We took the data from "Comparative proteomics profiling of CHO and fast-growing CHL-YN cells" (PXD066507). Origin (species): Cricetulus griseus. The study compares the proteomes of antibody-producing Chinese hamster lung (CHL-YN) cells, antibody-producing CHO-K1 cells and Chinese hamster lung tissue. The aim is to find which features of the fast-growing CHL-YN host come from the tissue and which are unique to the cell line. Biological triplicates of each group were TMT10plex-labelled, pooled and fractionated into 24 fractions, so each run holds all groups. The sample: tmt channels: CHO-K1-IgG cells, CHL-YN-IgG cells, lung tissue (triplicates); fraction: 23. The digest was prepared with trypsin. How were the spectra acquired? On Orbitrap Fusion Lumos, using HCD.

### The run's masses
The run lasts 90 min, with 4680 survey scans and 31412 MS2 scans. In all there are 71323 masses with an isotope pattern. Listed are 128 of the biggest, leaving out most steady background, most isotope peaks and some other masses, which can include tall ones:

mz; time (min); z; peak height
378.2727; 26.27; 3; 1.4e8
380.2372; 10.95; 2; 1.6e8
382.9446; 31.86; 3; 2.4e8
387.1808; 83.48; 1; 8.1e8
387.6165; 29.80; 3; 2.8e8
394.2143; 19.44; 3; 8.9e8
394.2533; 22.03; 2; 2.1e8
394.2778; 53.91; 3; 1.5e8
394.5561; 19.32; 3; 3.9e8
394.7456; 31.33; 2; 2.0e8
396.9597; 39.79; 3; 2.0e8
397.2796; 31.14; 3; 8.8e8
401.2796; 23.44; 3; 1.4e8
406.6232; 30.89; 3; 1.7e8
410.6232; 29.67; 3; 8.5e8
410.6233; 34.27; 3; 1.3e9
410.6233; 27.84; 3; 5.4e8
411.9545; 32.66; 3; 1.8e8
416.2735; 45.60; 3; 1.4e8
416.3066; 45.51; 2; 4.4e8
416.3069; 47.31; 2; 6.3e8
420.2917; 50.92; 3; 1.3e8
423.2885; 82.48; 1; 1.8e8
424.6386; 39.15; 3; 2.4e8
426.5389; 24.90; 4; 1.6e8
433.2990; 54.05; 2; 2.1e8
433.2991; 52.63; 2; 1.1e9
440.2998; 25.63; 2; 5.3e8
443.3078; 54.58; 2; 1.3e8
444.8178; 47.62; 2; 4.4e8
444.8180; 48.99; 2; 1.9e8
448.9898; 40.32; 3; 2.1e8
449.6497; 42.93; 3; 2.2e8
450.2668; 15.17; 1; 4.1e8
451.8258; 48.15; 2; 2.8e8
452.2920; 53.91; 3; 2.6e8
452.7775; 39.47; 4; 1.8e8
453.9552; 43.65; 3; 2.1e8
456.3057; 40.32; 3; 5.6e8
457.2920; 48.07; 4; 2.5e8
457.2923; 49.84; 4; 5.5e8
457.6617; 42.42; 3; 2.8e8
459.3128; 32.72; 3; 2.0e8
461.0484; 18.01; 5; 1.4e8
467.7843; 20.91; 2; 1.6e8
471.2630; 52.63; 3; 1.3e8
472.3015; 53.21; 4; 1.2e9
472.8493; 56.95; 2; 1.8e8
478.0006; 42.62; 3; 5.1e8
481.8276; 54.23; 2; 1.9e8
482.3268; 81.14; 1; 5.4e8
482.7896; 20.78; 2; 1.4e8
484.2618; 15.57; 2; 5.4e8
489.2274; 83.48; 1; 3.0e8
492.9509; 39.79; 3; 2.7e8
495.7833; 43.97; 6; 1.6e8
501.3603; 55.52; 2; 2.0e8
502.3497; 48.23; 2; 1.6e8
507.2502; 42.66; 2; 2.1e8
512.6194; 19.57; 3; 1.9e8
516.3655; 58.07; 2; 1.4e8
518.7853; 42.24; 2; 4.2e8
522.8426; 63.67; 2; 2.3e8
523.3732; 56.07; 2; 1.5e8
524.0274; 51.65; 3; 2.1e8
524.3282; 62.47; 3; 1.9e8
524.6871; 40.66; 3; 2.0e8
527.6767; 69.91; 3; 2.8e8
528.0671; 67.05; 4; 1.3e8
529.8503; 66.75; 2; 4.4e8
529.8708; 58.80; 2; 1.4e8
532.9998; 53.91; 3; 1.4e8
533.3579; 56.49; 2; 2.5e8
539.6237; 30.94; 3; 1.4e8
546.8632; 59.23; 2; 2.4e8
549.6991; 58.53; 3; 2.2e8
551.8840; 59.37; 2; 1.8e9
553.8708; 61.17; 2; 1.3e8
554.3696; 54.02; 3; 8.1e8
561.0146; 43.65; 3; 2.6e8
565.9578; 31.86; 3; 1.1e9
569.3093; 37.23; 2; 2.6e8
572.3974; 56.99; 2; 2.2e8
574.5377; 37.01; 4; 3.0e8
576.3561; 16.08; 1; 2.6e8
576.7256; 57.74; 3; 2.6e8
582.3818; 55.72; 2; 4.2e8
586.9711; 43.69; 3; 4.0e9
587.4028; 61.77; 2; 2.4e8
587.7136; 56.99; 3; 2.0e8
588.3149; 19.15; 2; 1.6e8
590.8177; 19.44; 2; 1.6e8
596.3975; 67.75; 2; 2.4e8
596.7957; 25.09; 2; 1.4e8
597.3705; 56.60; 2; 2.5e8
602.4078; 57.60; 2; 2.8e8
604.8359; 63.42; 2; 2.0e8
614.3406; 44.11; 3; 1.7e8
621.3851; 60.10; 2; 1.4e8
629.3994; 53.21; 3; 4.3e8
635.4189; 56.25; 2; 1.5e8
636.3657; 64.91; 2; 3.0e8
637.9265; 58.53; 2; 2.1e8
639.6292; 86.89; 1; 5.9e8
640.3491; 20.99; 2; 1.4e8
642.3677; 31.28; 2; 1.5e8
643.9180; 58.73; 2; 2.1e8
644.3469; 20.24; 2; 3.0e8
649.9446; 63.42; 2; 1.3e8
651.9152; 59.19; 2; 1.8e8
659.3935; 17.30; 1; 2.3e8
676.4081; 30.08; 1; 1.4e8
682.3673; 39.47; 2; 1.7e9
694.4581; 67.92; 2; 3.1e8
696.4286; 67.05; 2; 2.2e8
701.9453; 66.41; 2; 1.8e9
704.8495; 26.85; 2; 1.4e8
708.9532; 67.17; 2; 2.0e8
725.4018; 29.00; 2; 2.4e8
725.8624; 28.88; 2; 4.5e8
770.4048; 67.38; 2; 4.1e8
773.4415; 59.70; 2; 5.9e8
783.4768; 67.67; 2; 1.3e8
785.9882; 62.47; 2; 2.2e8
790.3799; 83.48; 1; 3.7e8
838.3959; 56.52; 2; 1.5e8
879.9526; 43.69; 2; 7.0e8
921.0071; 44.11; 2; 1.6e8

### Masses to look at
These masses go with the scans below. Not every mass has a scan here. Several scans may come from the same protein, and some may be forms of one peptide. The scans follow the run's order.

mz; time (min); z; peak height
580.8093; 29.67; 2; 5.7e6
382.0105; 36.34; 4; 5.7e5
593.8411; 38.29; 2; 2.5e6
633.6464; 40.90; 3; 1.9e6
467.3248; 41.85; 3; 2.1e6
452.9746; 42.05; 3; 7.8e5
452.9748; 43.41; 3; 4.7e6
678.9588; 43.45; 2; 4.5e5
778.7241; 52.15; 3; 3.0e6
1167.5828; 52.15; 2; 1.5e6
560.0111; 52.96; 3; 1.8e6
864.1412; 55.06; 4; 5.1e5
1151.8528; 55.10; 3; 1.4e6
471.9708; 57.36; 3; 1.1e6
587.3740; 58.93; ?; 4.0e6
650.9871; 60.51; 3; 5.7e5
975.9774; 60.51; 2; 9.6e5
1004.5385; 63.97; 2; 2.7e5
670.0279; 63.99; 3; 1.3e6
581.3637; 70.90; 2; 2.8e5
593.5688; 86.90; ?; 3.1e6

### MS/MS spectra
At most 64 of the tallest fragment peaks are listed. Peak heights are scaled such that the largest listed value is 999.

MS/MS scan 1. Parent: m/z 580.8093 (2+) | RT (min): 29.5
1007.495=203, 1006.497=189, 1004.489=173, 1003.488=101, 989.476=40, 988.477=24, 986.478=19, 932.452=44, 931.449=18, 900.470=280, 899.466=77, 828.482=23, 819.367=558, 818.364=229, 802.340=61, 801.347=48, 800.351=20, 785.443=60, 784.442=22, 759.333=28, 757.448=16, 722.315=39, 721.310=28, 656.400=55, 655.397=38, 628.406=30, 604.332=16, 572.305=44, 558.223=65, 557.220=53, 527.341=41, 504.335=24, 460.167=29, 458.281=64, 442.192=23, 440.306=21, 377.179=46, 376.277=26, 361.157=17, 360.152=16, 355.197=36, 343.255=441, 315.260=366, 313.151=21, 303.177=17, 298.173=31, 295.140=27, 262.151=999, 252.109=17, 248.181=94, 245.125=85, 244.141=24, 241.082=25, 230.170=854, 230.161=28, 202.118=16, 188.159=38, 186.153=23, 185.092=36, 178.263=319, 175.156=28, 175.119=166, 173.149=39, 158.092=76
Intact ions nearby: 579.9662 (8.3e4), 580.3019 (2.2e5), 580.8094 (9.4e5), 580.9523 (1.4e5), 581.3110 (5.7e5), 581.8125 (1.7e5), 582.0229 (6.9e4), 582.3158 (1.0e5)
Peak labels:
- 175.119: y1 +R
- 262.151: y2 +S
- 377.179: y3 +D
- 721.310: y6 +SQE
- 361.157: y6++
- 818.364: y7 +P
- 343.255: b1 +[TMT6plex]-L
- 440.306: b2 +P
- 527.341: b3 +S
- 655.397: b4 +Q
- 784.442: b5 +E
- 899.466: b6 +D
- 158.092: y1-NH3
- 244.141: y2-H2O
- 245.125: y2-NH3
- 360.152: y3-NH3
- 800.351: y7-H2O
- 315.260: a1
- 185.092: int(PS)
- 295.140: int(PSQ-H2O)
- 313.151: int(PSQ)
- 442.192: int(PSQE)
- 460.167: int(SQED)
- 557.220: int(PSQED)
- 230.170: intact tag
Best hit: [TMT6plex]-LPSQEDSR (secure, 99%)
From: Coiled-coil domain-containing protein 22 (Ccdc22, A0A061HUX4)

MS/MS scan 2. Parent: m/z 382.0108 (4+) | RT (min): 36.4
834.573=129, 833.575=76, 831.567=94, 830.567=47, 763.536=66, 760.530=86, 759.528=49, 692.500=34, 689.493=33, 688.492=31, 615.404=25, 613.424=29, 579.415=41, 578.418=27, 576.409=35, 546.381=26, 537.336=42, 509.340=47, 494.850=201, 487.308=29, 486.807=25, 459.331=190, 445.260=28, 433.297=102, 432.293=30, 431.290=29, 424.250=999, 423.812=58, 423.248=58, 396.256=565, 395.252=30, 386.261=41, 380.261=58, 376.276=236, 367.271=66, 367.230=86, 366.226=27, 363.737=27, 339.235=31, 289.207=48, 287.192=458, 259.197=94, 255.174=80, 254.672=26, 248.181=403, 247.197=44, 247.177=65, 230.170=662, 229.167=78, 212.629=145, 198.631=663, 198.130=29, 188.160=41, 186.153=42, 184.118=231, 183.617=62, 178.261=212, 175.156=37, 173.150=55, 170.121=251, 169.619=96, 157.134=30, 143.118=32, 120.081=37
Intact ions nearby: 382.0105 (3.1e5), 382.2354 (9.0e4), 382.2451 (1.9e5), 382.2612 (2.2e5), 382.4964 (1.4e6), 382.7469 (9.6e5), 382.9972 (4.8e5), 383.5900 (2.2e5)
Peak labels:
- 376.276: y1 +K[TMT6plex]
- 367.271: y2++ +K[TMT6plex]
- 423.812: y3++ +L
- 459.331: y4++ +A
- 494.850: y5++ +A
- 287.192: b1 +[TMT6plex]-G
- 424.250: b2 +H
- 212.629: b2++
- 537.336: b3 +I
- 259.197: a1
- 396.256: a2
- 509.340: a3
- 613.424: int(AALK[TMT6plex])
- 230.170: intact tag
Best hit: [TMT6plex]-GHIAALK[TMT6plex]K[TMT6plex] (secure, 99%)
From: UDP-glucose 4-epimerase (Gale, A0A9J7K2W2)

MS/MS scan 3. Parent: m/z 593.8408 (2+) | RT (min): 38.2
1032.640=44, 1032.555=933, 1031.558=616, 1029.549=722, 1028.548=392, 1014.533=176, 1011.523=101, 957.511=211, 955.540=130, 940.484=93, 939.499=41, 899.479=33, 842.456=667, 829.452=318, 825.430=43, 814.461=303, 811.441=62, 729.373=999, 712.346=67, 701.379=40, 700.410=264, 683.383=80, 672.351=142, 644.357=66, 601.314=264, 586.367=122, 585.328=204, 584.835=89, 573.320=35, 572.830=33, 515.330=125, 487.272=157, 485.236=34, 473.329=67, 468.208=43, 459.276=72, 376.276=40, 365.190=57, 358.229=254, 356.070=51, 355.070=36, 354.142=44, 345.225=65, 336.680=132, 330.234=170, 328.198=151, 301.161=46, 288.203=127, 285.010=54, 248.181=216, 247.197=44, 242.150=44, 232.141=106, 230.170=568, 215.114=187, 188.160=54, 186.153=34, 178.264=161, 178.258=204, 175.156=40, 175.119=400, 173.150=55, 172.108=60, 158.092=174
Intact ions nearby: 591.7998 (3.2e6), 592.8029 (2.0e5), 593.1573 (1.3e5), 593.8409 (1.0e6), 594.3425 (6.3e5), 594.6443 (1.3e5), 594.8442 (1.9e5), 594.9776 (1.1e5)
Peak labels:
- 175.119: y1 +R
- 232.141: y2 +G
- 345.225: y3 +L
- 515.330: y5 +GL
- 586.367: y6 +A
- 700.410: y7 +N
- 829.452: y8 +E
- 358.229: b1 +[TMT6plex]-Q
- 487.272: b2 +E
- 601.314: b3 +N
- 672.351: b4 +A
- 729.373: b5 +G
- 842.456: b6 +L
- 955.540: b7 +L
- 158.092: y1-NH3
- 215.114: y2-NH3
- 328.198: y3-NH3
- 683.383: y7-NH3
- 811.441: y8-H2O
- 712.346: b5-NH3
- 825.430: b6-NH3
- 330.234: a1
- 459.276: a2
- 573.320: a3
- 644.357: a4
- 701.379: a5
- 814.461: a6
- 584.835: p-H2O++
- 585.328: p-NH3++
- 242.150: int(AGL)
- 230.170: intact tag
Best hit: [TMT6plex]-QENAGLLGR (secure, 99%)
From: Coiled-coil domain-containing protein 22 (Ccdc22, A0A061HUX4)

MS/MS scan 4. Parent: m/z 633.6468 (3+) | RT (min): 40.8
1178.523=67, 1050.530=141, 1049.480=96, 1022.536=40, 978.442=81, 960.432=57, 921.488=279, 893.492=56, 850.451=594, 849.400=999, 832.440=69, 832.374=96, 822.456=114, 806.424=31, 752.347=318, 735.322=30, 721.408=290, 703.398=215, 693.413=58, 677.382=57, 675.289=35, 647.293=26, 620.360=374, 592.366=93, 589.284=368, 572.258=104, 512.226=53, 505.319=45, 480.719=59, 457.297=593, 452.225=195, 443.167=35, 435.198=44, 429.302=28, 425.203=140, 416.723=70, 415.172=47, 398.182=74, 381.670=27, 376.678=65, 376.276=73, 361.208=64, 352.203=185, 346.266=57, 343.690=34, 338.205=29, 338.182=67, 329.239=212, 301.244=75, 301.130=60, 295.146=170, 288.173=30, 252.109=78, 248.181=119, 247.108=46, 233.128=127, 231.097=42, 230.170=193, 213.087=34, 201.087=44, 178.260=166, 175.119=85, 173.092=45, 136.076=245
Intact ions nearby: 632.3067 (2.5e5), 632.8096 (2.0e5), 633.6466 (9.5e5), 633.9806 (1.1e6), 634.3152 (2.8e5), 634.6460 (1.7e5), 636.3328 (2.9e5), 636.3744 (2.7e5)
Peak labels:
- 175.119: y1 +R
- 338.182: y2 +Y
- 452.225: y3 +N
- 589.284: y4 +H
- 295.146: y4++
- 752.347: y5 +Y
- 376.678: y5++
- 849.400: y6 +P
- 425.203: y6++
- 978.442: y7 +E
- 1049.480: y8 +A
- 1178.523: y9 +E
- 329.239: b1 +[TMT6plex]-V
- 457.297: b2 +Q
- 620.360: b3 +Y
- 721.408: b4 +T
- 850.451: b5 +E
- 921.488: b6 +A
- 1050.530: b7 +E
- 435.198: y3-NH3
- 572.258: y4-NH3
- 735.322: y5-NH3
- 832.374: y6-NH3
- 960.432: y7-H2O
- 480.719: y7-H2O++
- 703.398: b4-H2O
- 832.440: b5-H2O
- 301.244: a1
- 429.302: a2
- 592.366: a3
- 693.413: a4
- 822.456: a5
- 893.492: a6
- 1022.536: a7
- 173.092: int(EA-CO)
- 201.087: int(EA)
- 213.087: int(TE-H2O)
- 231.097: int(TE)
- 252.109: int(HN)
- 301.130: int(YH)
- 398.182: int(PYH)
- 415.172: int(YHN)
- 512.226: int(PYHN)
- 675.289: int(PYHNY)
- 136.076: Y immonium
- 230.170: intact tag
Best hit: [TMT6plex]-VQYTEAEPYHNYR (secure, 99%)
From: Zinc finger CCCH domain-containing protein 18 isoform X1 (Zc3h18, A0A9J7FTE6)

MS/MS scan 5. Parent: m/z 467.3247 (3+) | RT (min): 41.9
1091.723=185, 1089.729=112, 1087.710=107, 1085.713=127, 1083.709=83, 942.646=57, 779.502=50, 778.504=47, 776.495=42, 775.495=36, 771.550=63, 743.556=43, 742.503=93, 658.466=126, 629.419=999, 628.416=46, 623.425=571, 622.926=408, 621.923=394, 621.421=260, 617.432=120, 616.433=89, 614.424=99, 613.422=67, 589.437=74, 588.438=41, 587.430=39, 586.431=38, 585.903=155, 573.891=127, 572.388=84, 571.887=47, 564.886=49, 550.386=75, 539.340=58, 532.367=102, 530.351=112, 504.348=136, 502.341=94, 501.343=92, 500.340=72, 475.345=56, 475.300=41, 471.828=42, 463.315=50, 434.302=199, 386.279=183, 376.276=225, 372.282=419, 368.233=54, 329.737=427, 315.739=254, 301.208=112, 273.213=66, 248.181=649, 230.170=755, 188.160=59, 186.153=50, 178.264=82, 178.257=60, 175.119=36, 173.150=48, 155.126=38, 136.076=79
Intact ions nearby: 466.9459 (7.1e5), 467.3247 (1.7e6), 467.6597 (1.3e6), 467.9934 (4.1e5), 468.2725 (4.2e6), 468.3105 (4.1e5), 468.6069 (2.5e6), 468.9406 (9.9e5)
Peak labels:
- 475.345: y2 +K[TMT6plex]V
- 532.367: y3 +G
- 629.419: y4 +P
- 742.503: y5 +I
- 550.386: y6++ +K[TMT6plex]
- 301.208: b1 +[TMT6plex]-A
- 658.466: b2 +K[TMT6plex]
- 329.737: b2++
- 771.550: b3 +I
- 386.279: b3++
- 463.315: b5++ +PG
- 273.213: a1
- 743.556: a3
- 230.170: intact tag
Best hit: [TMT6plex]-AK[TMT6plex]IPGK[TMT6plex]V (favoured, 75%)
From: Zinc finger CCCH domain-containing protein 18 isoform X1 (Zc3h18, A0A9J7FTE6), if the peptide is right

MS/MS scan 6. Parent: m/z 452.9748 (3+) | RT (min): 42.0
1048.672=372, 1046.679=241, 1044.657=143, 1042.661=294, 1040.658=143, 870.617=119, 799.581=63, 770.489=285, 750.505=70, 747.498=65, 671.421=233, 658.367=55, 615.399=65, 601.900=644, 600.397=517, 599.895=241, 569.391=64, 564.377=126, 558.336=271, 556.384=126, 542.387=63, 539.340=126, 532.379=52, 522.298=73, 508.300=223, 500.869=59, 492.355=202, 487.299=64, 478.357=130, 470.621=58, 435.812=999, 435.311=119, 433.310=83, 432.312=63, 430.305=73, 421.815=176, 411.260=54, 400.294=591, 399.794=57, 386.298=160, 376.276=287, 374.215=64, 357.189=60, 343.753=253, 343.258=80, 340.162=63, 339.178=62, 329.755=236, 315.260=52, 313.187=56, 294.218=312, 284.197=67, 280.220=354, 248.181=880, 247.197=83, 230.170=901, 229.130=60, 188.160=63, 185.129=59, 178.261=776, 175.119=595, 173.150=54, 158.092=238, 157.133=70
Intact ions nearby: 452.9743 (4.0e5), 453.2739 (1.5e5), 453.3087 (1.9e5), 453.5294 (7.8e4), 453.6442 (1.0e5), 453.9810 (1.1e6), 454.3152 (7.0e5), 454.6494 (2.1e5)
Peak labels:
- 175.119: y1 +R
- 374.215: y3 +QA
- 487.299: y4 +I
- 558.336: y5 +A
- 671.421: y6 +L
- 770.489: y7 +V
- 294.218: b1++ +[TMT6plex]-K[TMT6plex]
- 343.753: b2++ +V
- 799.581: b3 +L
- 400.294: b3++
- 870.617: b4 +A
- 435.812: b4++
- 492.355: b5++ +I
- 556.384: b6++ +Q
- 158.092: y1-NH3
- 229.130: y2-NH3
- 357.189: y3-NH3
- 284.197: int(VLA)
- 313.187: int(AIQ)
- 230.170: intact tag
Best hit: [TMT6plex]-K[TMT6plex]VLAIQAR (secure, 99%)
From: non-specific serine/threonine protein kinase (Srpk2, A0A9J7KEI1)

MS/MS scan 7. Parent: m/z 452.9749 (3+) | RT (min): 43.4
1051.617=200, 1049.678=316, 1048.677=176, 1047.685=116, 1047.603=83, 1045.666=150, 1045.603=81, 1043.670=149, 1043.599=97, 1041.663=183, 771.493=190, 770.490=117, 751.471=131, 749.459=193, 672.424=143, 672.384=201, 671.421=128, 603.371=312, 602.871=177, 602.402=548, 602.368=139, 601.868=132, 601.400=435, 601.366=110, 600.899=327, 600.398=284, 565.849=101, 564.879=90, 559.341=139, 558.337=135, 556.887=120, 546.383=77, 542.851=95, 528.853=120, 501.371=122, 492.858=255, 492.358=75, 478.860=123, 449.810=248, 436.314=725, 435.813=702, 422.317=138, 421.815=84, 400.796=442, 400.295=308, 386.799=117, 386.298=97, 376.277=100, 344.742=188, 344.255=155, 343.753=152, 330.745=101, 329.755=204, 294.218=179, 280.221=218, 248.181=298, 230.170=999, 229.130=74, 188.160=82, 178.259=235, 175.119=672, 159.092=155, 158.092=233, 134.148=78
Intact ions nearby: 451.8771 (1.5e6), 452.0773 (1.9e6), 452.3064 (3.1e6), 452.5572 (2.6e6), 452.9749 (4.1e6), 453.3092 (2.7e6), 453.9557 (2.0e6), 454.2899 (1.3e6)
The same precursor as scan 6. Recurring here: scan 6's b2++, b3++, b4++, b5++, y1, y5, y6 and y7.
Peak labels:
- 175.119: y1 +R
- 558.337: y5
- 671.421: y6 +L
- 770.490: y7 +V
- 294.218: b1++ +[TMT6plex]-K[TMT6plex]
- 343.753: b2++ +V
- 400.295: b3++ +L
- 435.813: b4++ +A
- 492.358: b5++ +I
- 158.092: y1-NH3
- 229.130: y2-NH3
- 230.170: intact tag
- 436.314: b4++ isotope
Best hit: [TMT6plex]-K[TMT6plex]VLAIQAR (secure, 99%)
From: non-specific serine/threonine protein kinase (Srpk2, A0A9J7KEI1)

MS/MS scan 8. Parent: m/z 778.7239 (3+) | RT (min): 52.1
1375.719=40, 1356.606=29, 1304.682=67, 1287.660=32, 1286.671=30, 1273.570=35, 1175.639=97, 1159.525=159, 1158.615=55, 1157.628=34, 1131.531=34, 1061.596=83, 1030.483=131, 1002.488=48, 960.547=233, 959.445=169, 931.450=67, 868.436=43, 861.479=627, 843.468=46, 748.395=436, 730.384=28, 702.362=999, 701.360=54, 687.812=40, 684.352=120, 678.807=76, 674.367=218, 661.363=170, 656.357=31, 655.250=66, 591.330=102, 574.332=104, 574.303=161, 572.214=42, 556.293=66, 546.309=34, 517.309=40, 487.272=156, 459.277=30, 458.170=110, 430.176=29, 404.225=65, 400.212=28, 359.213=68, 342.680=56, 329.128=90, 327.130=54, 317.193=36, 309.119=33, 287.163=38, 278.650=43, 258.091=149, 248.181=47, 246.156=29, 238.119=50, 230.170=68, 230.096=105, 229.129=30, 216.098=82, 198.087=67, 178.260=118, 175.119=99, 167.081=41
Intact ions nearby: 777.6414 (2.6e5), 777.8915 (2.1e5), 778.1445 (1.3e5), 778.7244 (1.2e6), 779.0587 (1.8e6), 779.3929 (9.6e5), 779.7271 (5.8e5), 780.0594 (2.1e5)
Peak labels:
- 175.119: y1 +R
- 246.156: y2 +A
- 317.193: y3 +A
- 404.225: y4 +S
- 517.309: y5 +L
- 574.332: y6 +G
- 661.363: y7 +S
- 748.395: y8 +S
- 861.479: y9 +L
- 960.547: y10 +V
- 1061.596: y11 +T
- 1175.639: y12 +N
- 1304.682: y13 +E
- 1375.719: y14 +A
- 359.213: b1 +[TMT6plex]-E
- 487.272: b2 +Q
- 574.303: b3 +S
- 702.362: b4 +Q
- 959.445: b6 +PC[Carbamidomethyl]
- 1030.483: b7 +A
- 1159.525: b8 +E
- 1273.570: b9 +N
- 229.129: y2-NH3
- 730.384: y8-H2O
- 843.468: y9-H2O
- 1157.628: y12-H2O
- 1158.615: y12-NH3
- 1286.671: y13-H2O
- 1287.660: y13-NH3
- 556.293: b3-H2O
- 684.352: b4-H2O
- 1356.606: b10-H2O
- 459.277: a2
- 546.309: a3
- 674.367: a4
- 931.450: a6
- 1002.488: a7
- 1131.531: a8
- 198.087: int(QS-H2O)
- 216.098: int(QS)
- 230.096: int(PC[Carbamidomethyl]-CO)
- 258.091: int(PC[Carbamidomethyl])
- 329.128: int(PC[Carbamidomethyl]A)
- 458.170: int(PC[Carbamidomethyl]AE)
- 572.214: int(PC[Carbamidomethyl]AEN)
- 230.170: intact tag
Best hit: [TMT6plex]-EQSQPC[Carbamidomethyl]AENTVLSSGLSAAR (secure, 99%)
From: Casein kinase II subunit alpha (Csnk2a2, A0A8C2LCN7)

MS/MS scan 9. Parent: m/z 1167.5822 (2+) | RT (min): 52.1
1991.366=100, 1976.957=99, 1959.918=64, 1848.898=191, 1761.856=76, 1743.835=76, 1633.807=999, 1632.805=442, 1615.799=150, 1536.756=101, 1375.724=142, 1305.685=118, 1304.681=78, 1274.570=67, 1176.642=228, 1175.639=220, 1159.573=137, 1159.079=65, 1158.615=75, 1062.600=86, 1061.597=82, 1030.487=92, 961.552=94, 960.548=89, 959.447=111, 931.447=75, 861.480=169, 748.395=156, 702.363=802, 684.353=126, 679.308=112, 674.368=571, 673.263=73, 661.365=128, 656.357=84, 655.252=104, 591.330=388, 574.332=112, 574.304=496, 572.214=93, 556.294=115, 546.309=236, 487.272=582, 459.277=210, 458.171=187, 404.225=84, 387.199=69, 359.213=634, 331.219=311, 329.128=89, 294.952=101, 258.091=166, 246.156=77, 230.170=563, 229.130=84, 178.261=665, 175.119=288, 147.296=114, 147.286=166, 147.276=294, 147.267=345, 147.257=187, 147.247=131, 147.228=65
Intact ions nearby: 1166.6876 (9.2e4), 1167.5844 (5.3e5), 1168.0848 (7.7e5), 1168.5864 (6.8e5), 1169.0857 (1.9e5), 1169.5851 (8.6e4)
The same neutral mass as scan 8, in a different charge state and at about the same time. The peaks in common include that scan's y7, y8, y9, y10, y11, y12, y13 and y14.
Peak labels:
- 175.119: y1 +R
- 246.156: y2 +A
- 404.225: y4 +SA
- 574.332: y6 +GL
- 661.365: y7 +S
- 748.395: y8 +S
- 861.480: y9 +L
- 960.548: y10 +V
- 1061.597: y11 +T
- 1175.639: y12 +N
- 1304.681: y13 +E
- 1375.724: y14 +A
- 1632.805: y16 +PC[Carbamidomethyl]
- 359.213: b1 +[TMT6plex]-E
- 487.272: b2 +Q
- 574.304: b3 +S
- 702.363: b4 +Q
- 959.447: b6 +PC[Carbamidomethyl]
- 1030.487: b7 +A
- 229.130: y2-NH3
- 387.199: y4-NH3
- 1158.615: y12-NH3
- 556.294: b3-H2O
- 684.353: b4-H2O
- 331.219: a1
- 459.277: a2
- 546.309: a3
- 674.368: a4
- 931.447: a6
- 1159.079: p-NH3++
- 258.091: int(PC[Carbamidomethyl])
- 329.128: int(PC[Carbamidomethyl]A)
- 458.171: int(PC[Carbamidomethyl]AE)
- 572.214: int(PC[Carbamidomethyl]AEN)
- 673.263: int(PC[Carbamidomethyl]AENT)
- 230.170: intact tag
- 961.552: y10 isotope
- 1062.600: y11 isotope
- 1159.573: p-NH3++ isotope
- 1176.642: y12 isotope
- 1305.685: y13 isotope
Best hit: [TMT6plex]-EQSQPC[Carbamidomethyl]AENTVLSSGLSAAR (secure, 99%)
From: Casein kinase II subunit alpha (Csnk2a2, A0A8C2LCN7)

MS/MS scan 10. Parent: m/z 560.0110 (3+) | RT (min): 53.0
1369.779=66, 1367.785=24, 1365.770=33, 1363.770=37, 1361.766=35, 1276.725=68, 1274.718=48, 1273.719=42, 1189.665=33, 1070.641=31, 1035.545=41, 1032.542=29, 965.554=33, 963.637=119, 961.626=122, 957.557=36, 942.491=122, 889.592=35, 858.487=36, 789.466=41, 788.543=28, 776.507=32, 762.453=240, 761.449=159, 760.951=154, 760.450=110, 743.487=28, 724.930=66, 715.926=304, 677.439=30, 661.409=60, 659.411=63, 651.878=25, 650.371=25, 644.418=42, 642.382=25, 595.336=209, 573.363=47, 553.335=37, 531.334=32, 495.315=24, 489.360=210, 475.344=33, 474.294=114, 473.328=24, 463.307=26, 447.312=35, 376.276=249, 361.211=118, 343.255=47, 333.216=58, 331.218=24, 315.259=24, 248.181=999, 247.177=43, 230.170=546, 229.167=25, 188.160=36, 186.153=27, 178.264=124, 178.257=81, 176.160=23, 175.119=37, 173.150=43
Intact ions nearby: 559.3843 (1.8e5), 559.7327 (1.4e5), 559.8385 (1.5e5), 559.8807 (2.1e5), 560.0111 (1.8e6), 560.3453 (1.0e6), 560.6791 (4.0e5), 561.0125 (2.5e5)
Peak labels:
- 376.276: y1 +K[TMT6plex]
- 489.360: y2 +L
- 659.411: y7++
- 361.211: b1 +[TMT6plex]-M
- 474.294: b2 +I
- 1189.665: b6
- 595.336: b6++
- 651.878: b7++ +L
- 333.216: a1
- 230.170: intact tag
Best hit: [TMT6plex]-MIDK[TMT6plex]NELK[TMT6plex] (uncertain, 40%)
From: Programmed cell death protein 6 (Pdcd6, A0A8C2LMF5), if the peptide is right

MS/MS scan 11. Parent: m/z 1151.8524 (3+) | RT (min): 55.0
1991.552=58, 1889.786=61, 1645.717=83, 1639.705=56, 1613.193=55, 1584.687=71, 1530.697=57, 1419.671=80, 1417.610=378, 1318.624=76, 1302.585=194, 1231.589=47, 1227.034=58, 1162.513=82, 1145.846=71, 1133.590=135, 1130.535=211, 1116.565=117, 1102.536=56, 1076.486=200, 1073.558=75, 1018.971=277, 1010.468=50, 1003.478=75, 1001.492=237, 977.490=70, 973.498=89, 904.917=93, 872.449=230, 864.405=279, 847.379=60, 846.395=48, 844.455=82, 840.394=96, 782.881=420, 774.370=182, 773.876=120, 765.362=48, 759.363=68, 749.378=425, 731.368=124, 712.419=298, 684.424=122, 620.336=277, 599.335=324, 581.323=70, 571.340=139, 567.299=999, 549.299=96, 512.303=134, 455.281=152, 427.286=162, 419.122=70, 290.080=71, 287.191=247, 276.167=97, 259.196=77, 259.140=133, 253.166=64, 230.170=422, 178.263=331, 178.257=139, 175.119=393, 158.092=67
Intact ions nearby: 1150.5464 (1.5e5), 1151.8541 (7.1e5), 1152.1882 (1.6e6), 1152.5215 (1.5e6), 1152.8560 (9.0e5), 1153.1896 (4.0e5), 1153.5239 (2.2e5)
Peak labels:
- 175.119: y1 +R
- 276.167: y2 +T
- 549.299: y5 +SSV
- 620.336: y6 +A
- 749.378: y7 +E
- 864.405: y8 +D
- 1133.590: y10 +LR
- 567.299: y10++
- 782.881: y14++
- 840.394: y15++ +D
- 904.917: y16++ +E
- 1018.971: y18++ +VE
- 1076.486: y19++ +D
- 1162.513: y21++ +GD
- 1227.034: y22++ +E
- 287.191: b1 +[TMT6plex]-G
- 455.281: b3 +PA
- 512.303: b4 +G
- 599.335: b5 +S
- 712.419: b6 +L
- 872.449: b7 +C[Carbamidomethyl]
- 1001.492: b8 +E
- 1130.535: b9 +E
- 1302.585: b11 +GD
- 1417.610: b12 +D
- 1645.717: b14 +VE
- 1889.786: b16 +ED
- 158.092: y1-NH3
- 259.140: y2-NH3
- 731.368: y7-H2O
- 846.395: y8-H2O
- 847.379: y8-NH3
- 1003.478: y9-NH3
- 1116.565: y10-NH3
- 1231.589: y11-NH3
- 1318.624: y12-NH3
- 1419.671: y13-NH3
- 773.876: y14-H2O++
- 774.370: y14-NH3++
- 1010.468: y18-NH3++
- 581.323: b5-H2O
- 259.196: a1
- 427.286: a3
- 571.340: a5
- 684.424: a6
- 844.455: a7
- 973.498: a8
- 1102.536: a9
- 1145.846: p-H2O+++
- 290.080: int(C[Carbamidomethyl]E)
- 419.122: int(C[Carbamidomethyl]EE)
- 230.170: intact tag
Best hit: [TMT6plex]-GPAGSLC[Carbamidomethyl]EEGDDVEEDQTSDLRDEASSVTR (secure, 99%)
From: Zinc finger CCCH domain-containing protein 18 isoform X1 (Zc3h18, A0A9J7FTE6)

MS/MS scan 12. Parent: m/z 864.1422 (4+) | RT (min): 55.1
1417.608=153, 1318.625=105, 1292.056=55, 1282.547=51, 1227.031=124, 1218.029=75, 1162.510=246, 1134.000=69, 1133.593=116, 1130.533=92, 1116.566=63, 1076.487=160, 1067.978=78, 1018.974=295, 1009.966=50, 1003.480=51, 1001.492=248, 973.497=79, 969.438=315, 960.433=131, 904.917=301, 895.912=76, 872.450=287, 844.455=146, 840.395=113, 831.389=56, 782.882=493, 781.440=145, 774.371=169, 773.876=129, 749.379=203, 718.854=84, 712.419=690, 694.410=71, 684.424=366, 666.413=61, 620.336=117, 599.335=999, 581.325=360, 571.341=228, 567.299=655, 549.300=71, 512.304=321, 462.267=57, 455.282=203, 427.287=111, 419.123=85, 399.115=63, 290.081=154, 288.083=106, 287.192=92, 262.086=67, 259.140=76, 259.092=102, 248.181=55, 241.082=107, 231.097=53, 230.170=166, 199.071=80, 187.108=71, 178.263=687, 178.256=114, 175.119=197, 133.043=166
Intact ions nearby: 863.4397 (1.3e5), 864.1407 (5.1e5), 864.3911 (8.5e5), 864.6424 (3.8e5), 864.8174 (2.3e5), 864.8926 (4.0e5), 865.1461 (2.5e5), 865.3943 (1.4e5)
The same neutral mass as scan 11, at another charge and at about the same time. Recurring here: that scan's y10++, y14++, y15++, y16++, y18++, y19++, y21++ and y22++.
Peak labels:
- 175.119: y1 +R
- 462.267: y4 +SVT
- 549.300: y5 +S
- 620.336: y6 +A
- 749.379: y7 +E
- 1133.593: y10 +LRD
- 567.299: y10++
- 718.854: y13++ +TSD
- 782.882: y14++ +Q
- 840.395: y15++ +D
- 904.917: y16++ +E
- 969.438: y17++ +E
- 1018.974: y18++ +V
- 1076.487: y19++ +D
- 1134.000: y20++ +D
- 1162.510: y21++ +G
- 1227.031: y22++ +E
- 287.192: b1 +[TMT6plex]-G
- 455.282: b3 +PA
- 512.304: b4 +G
- 599.335: b5 +S
- 712.419: b6 +L
- 872.450: b7 +C[Carbamidomethyl]
- 1001.492: b8 +E
- 1130.533: b9 +E
- 1417.608: b12 +GDD
- 259.140: y2-NH3
- 1003.480: y9-NH3
- 1116.566: y10-NH3
- 1318.625: y12-NH3
- 773.876: y14-H2O++
- 774.371: y14-NH3++
- 831.389: y15-H2O++
- 895.912: y16-H2O++
- 960.433: y17-H2O++
- 1009.966: y18-H2O++
- 1067.978: y19-NH3++
- 1218.029: y22-H2O++
- 1282.547: y23-H2O++
- 581.325: b5-H2O
- 694.410: b6-H2O
- 427.287: a3
- 571.341: a5
- 684.424: a6
- 844.455: a7
- 973.497: a8
- 187.108: int(SV)
- 231.097: int(EE-CO)
- 241.082: int(EE-H2O)
- 259.092: int(EE)
- 262.086: int(C[Carbamidomethyl]E-CO)
- 288.083: int(GDD)
- 290.081: int(C[Carbamidomethyl]E)
- 419.123: int(C[Carbamidomethyl]EE)
- 133.043: C(cam) immonium
- 230.170: intact tag
Best hit: [TMT6plex]-GPAGSLC[Carbamidomethyl]EEGDDVEEDQTSDLRDEASSVTR (secure, 99%)
From: Zinc finger CCCH domain-containing protein 18 isoform X1 (Zc3h18, A0A9J7FTE6)

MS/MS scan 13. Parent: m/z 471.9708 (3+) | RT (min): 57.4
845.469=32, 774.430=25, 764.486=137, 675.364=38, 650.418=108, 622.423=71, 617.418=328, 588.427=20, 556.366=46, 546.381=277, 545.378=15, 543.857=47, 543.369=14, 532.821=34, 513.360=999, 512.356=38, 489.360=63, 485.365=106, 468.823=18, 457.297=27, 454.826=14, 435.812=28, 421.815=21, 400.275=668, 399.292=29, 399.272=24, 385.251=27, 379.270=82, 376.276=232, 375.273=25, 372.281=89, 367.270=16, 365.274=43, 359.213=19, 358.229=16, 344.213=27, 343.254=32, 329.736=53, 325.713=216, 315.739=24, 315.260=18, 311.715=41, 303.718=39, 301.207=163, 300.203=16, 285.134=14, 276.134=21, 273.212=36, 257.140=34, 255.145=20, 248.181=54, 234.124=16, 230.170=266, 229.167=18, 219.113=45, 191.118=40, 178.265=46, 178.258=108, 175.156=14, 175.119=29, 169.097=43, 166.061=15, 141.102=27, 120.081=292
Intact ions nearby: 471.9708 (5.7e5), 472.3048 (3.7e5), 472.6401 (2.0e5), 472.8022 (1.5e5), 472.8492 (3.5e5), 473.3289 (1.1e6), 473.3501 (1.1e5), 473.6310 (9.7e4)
Peak labels:
- 376.276: y1 +K[TMT6plex]
- 489.360: y2 +L
- 546.381: y3 +G
- 617.418: y4 +A
- 764.486: y5 +F
- 301.207: b1 +[TMT6plex]-A
- 400.275: b2 +V
- 513.360: b3 +I
- 650.418: b4 +H
- 325.713: b4++
- 273.212: a1
- 372.281: a2
- 485.365: a3
- 622.423: a4
- 191.118: int(FA-CO)
- 219.113: int(FA)
- 257.140: int(HF-CO)
- 276.134: int(FAG)
- 285.134: int(HF)
- 120.081: F immonium
- 230.170: intact tag
Best hit: [TMT6plex]-AVIHFAGLK[TMT6plex] (secure, 99%)
From: UDP-glucose 4-epimerase (Gale, A0A9J7K2W2)

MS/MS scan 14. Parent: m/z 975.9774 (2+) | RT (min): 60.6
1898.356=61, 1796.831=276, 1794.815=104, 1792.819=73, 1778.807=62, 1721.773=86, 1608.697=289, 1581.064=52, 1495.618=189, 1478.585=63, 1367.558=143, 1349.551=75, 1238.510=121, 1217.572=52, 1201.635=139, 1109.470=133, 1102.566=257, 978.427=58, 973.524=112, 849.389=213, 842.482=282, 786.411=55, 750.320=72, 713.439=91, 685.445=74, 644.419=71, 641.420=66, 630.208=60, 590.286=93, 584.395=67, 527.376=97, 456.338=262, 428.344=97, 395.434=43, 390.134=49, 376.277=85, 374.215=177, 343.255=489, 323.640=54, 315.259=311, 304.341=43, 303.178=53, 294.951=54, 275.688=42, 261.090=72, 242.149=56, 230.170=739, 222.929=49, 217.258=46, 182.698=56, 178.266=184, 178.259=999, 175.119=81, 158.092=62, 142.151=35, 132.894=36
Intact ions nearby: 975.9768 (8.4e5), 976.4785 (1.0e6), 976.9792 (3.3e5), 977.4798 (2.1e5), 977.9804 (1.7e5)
Peak labels:
- 175.119: y1 +R
- 303.178: y3 +AG
- 374.215: y4 +A
- 590.286: y6 +SE
- 750.320: y7 +C[Carbamidomethyl]
- 849.389: y8 +V
- 978.427: y9 +E
- 1109.470: y10 +M
- 1238.510: y11 +E
- 1367.558: y12 +E
- 1495.618: y13 +Q
- 1608.697: y14 +I
- 343.255: b1 +[TMT6plex]-L
- 456.338: b2 +I
- 584.395: b3 +Q
- 713.439: b4 +E
- 842.482: b5 +E
- 973.524: b6 +M
- 1102.566: b7 +E
- 1201.635: b8 +V
- 158.092: y1-NH3
- 1349.551: y12-H2O
- 1478.585: y13-NH3
- 315.259: a1
- 428.344: a2
- 685.445: a4
- 242.149: int(IQ)
- 261.090: int(EM)
- 390.134: int(EEM)
- 230.170: intact tag
Best hit: [TMT6plex]-LIQEEMEVC[Carbamidomethyl]SEAAGR (secure, 99%)
From: Protein prenyltransferase alpha subunit repeat-containing protein 1 (H671_3g8593, A0A061II86)

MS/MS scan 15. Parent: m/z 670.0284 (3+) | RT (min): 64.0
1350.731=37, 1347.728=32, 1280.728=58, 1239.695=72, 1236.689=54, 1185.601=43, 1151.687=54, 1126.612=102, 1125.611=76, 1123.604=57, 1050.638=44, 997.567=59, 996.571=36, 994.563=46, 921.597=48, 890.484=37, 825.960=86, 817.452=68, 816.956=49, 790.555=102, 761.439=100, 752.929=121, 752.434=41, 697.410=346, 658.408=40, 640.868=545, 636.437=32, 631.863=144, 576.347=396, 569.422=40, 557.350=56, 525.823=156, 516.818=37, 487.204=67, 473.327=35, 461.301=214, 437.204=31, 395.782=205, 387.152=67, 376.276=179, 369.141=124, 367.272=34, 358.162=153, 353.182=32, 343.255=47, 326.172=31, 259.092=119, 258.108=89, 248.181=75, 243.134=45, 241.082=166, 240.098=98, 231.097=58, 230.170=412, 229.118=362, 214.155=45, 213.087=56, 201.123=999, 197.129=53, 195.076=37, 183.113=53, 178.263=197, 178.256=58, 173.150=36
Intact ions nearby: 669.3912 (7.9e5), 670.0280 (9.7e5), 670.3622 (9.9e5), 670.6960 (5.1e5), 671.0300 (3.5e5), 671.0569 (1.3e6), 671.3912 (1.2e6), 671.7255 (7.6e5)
Peak labels:
- 376.276: y1 +K[TMT6plex]
- 367.272: y2++ +K[TMT6plex]
- 790.555: y3 +G
- 395.782: y3++
- 921.597: y4 +M
- 461.301: y4++
- 1050.638: y5 +E
- 525.823: y5++
- 1151.687: y6 +T
- 576.347: y6++
- 1280.728: y7 +E
- 640.868: y7++
- 697.410: y8++ +I
- 761.439: y9++ +Q
- 825.960: y10++ +E
- 890.484: y11++ +E
- 229.118: b2 +DL
- 358.162: b3 +E
- 487.204: b4 +E
- 516.818: y5-H2O++
- 631.863: y7-H2O++
- 752.434: y9-H2O++
- 752.929: y9-NH3++
- 816.956: y10-H2O++
- 817.452: y10-NH3++
- 201.123: a2
- 213.087: int(ET-H2O)
- 231.097: int(ET)
- 240.098: int(EQ-H2O)
- 241.082: int(EE-H2O)
- 243.134: int(LE)
- 258.108: int(EQ)
- 259.092: int(EE)
- 369.141: int(EEQ-H2O)
- 387.152: int(EEQ)
- 230.170: intact tag
Best hit: DLEEQIETEMGK[TMT6plex]K[TMT6plex] (secure, 99%)
From: Coiled-coil domain-containing protein 22 (Ccdc22, A0A061HUX4)

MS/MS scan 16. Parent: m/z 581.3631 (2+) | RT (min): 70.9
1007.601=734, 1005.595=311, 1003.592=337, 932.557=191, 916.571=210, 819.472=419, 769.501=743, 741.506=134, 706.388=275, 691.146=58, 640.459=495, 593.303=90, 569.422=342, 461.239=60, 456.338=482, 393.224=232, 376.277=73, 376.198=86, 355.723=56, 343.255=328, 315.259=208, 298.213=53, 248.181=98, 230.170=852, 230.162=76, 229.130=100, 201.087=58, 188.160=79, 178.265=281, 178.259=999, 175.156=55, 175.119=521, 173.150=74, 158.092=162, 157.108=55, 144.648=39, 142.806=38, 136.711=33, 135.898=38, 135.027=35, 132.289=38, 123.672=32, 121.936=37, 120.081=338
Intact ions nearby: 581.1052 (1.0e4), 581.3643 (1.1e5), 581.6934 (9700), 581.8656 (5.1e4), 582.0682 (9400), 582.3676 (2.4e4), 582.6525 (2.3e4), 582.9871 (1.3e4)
Peak labels:
- 175.119: y1 +R
- 393.224: y3 +FA
- 593.303: y5 +AE
- 706.388: y6 +L
- 819.472: y7 +L
- 343.255: b1 +[TMT6plex]-L
- 456.338: b2 +L
- 569.422: b3 +L
- 640.459: b4 +A
- 769.501: b5 +E
- 916.571: b6 +F
- 157.108: y1-H2O
- 158.092: y1-NH3
- 229.130: y2-NH3
- 376.198: y3-NH3
- 315.259: a1
- 741.506: a5
- 201.087: int(AE)
- 298.213: int(LLA)
- 461.239: int(LAEF)
- 120.081: F immonium
- 230.170: intact tag
Best hit: [TMT6plex]-LLLAEFAR (secure, 99%)
From: Hermansky-Pudlak syndrome 6 protein homolog (Hps6, G3HXV2)

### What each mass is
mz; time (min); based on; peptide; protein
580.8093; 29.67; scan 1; [TMT6plex]-LPSQEDSR; Ccdc22
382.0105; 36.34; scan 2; [TMT6plex]-GHIAALK[TMT6plex]K[TMT6plex]; Gale
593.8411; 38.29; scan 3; [TMT6plex]-QENAGLLGR; Ccdc22
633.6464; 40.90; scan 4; [TMT6plex]-VQYTEAEPYHNYR; Zc3h18
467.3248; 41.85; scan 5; [TMT6plex]-AK[TMT6plex]IPGK[TMT6plex]V (uncertain); Zc3h18, if the peptide is right
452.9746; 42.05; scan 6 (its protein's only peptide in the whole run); [TMT6plex]-K[TMT6plex]VLAIQAR; Srpk2 (rests on one peptide)
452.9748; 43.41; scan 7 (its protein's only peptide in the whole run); [TMT6plex]-K[TMT6plex]VLAIQAR; Srpk2 (rests on one peptide)
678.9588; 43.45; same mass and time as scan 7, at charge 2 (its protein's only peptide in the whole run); [TMT6plex]-K[TMT6plex]VLAIQAR; Srpk2 (rests on one peptide)
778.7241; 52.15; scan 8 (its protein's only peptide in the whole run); [TMT6plex]-EQSQPC[Carbamidomethyl]AENTVLSSGLSAAR; Csnk2a2 (rests on one peptide)
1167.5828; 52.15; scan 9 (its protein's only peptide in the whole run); [TMT6plex]-EQSQPC[Carbamidomethyl]AENTVLSSGLSAAR; Csnk2a2 (rests on one peptide)
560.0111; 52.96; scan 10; [TMT6plex]-MIDK[TMT6plex]NELK[TMT6plex] (only a guess); Pdcd6, if the peptide is right
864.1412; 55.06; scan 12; [TMT6plex]-GPAGSLC[Carbamidomethyl]EEGDDVEEDQTSDLRDEASSVTR; Zc3h18
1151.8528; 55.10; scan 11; [TMT6plex]-GPAGSLC[Carbamidomethyl]EEGDDVEEDQTSDLRDEASSVTR; Zc3h18
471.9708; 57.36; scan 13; [TMT6plex]-AVIHFAGLK[TMT6plex]; Gale
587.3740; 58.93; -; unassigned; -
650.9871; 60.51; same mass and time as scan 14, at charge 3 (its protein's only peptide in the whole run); [TMT6plex]-LIQEEMEVC[Carbamidomethyl]SEAAGR; Protein prenyltransferase alpha subunit repeat-containing protein 1 (A0A061II86) (rests on one peptide)
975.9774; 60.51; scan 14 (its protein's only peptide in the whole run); [TMT6plex]-LIQEEMEVC[Carbamidomethyl]SEAAGR; Protein prenyltransferase alpha subunit repeat-containing protein 1 (A0A061II86) (rests on one peptide)
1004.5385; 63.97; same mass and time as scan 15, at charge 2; DLEEQIETEMGK[TMT6plex]K[TMT6plex]; Ccdc22
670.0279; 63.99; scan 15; DLEEQIETEMGK[TMT6plex]K[TMT6plex]; Ccdc22
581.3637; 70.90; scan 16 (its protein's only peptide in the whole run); [TMT6plex]-LLLAEFAR; Hps6 (rests on one peptide)
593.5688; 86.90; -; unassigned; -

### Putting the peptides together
- Scans 1, 3 and 15: 3 peptides of Coiled-coil domain-containing protein 22 (Ccdc22, A0A061HUX4). These scans cover residues 235-242, 586-598 and 615-623 of its 627 residues.
- Scans 2 and 13: 2 peptides of UDP-glucose 4-epimerase (Gale, A0A9J7K2W2). These scans cover residues 100-108 and 266-273 of its 364 residues.
- Scans 4, 11 and 12: 2 peptides of Zinc finger CCCH domain-containing protein 18 isoform X1 (Zc3h18, A0A9J7FTE6). These scans cover residues 88-117 and 476-488 of its 1038 residues. Scan 5 may belong here too.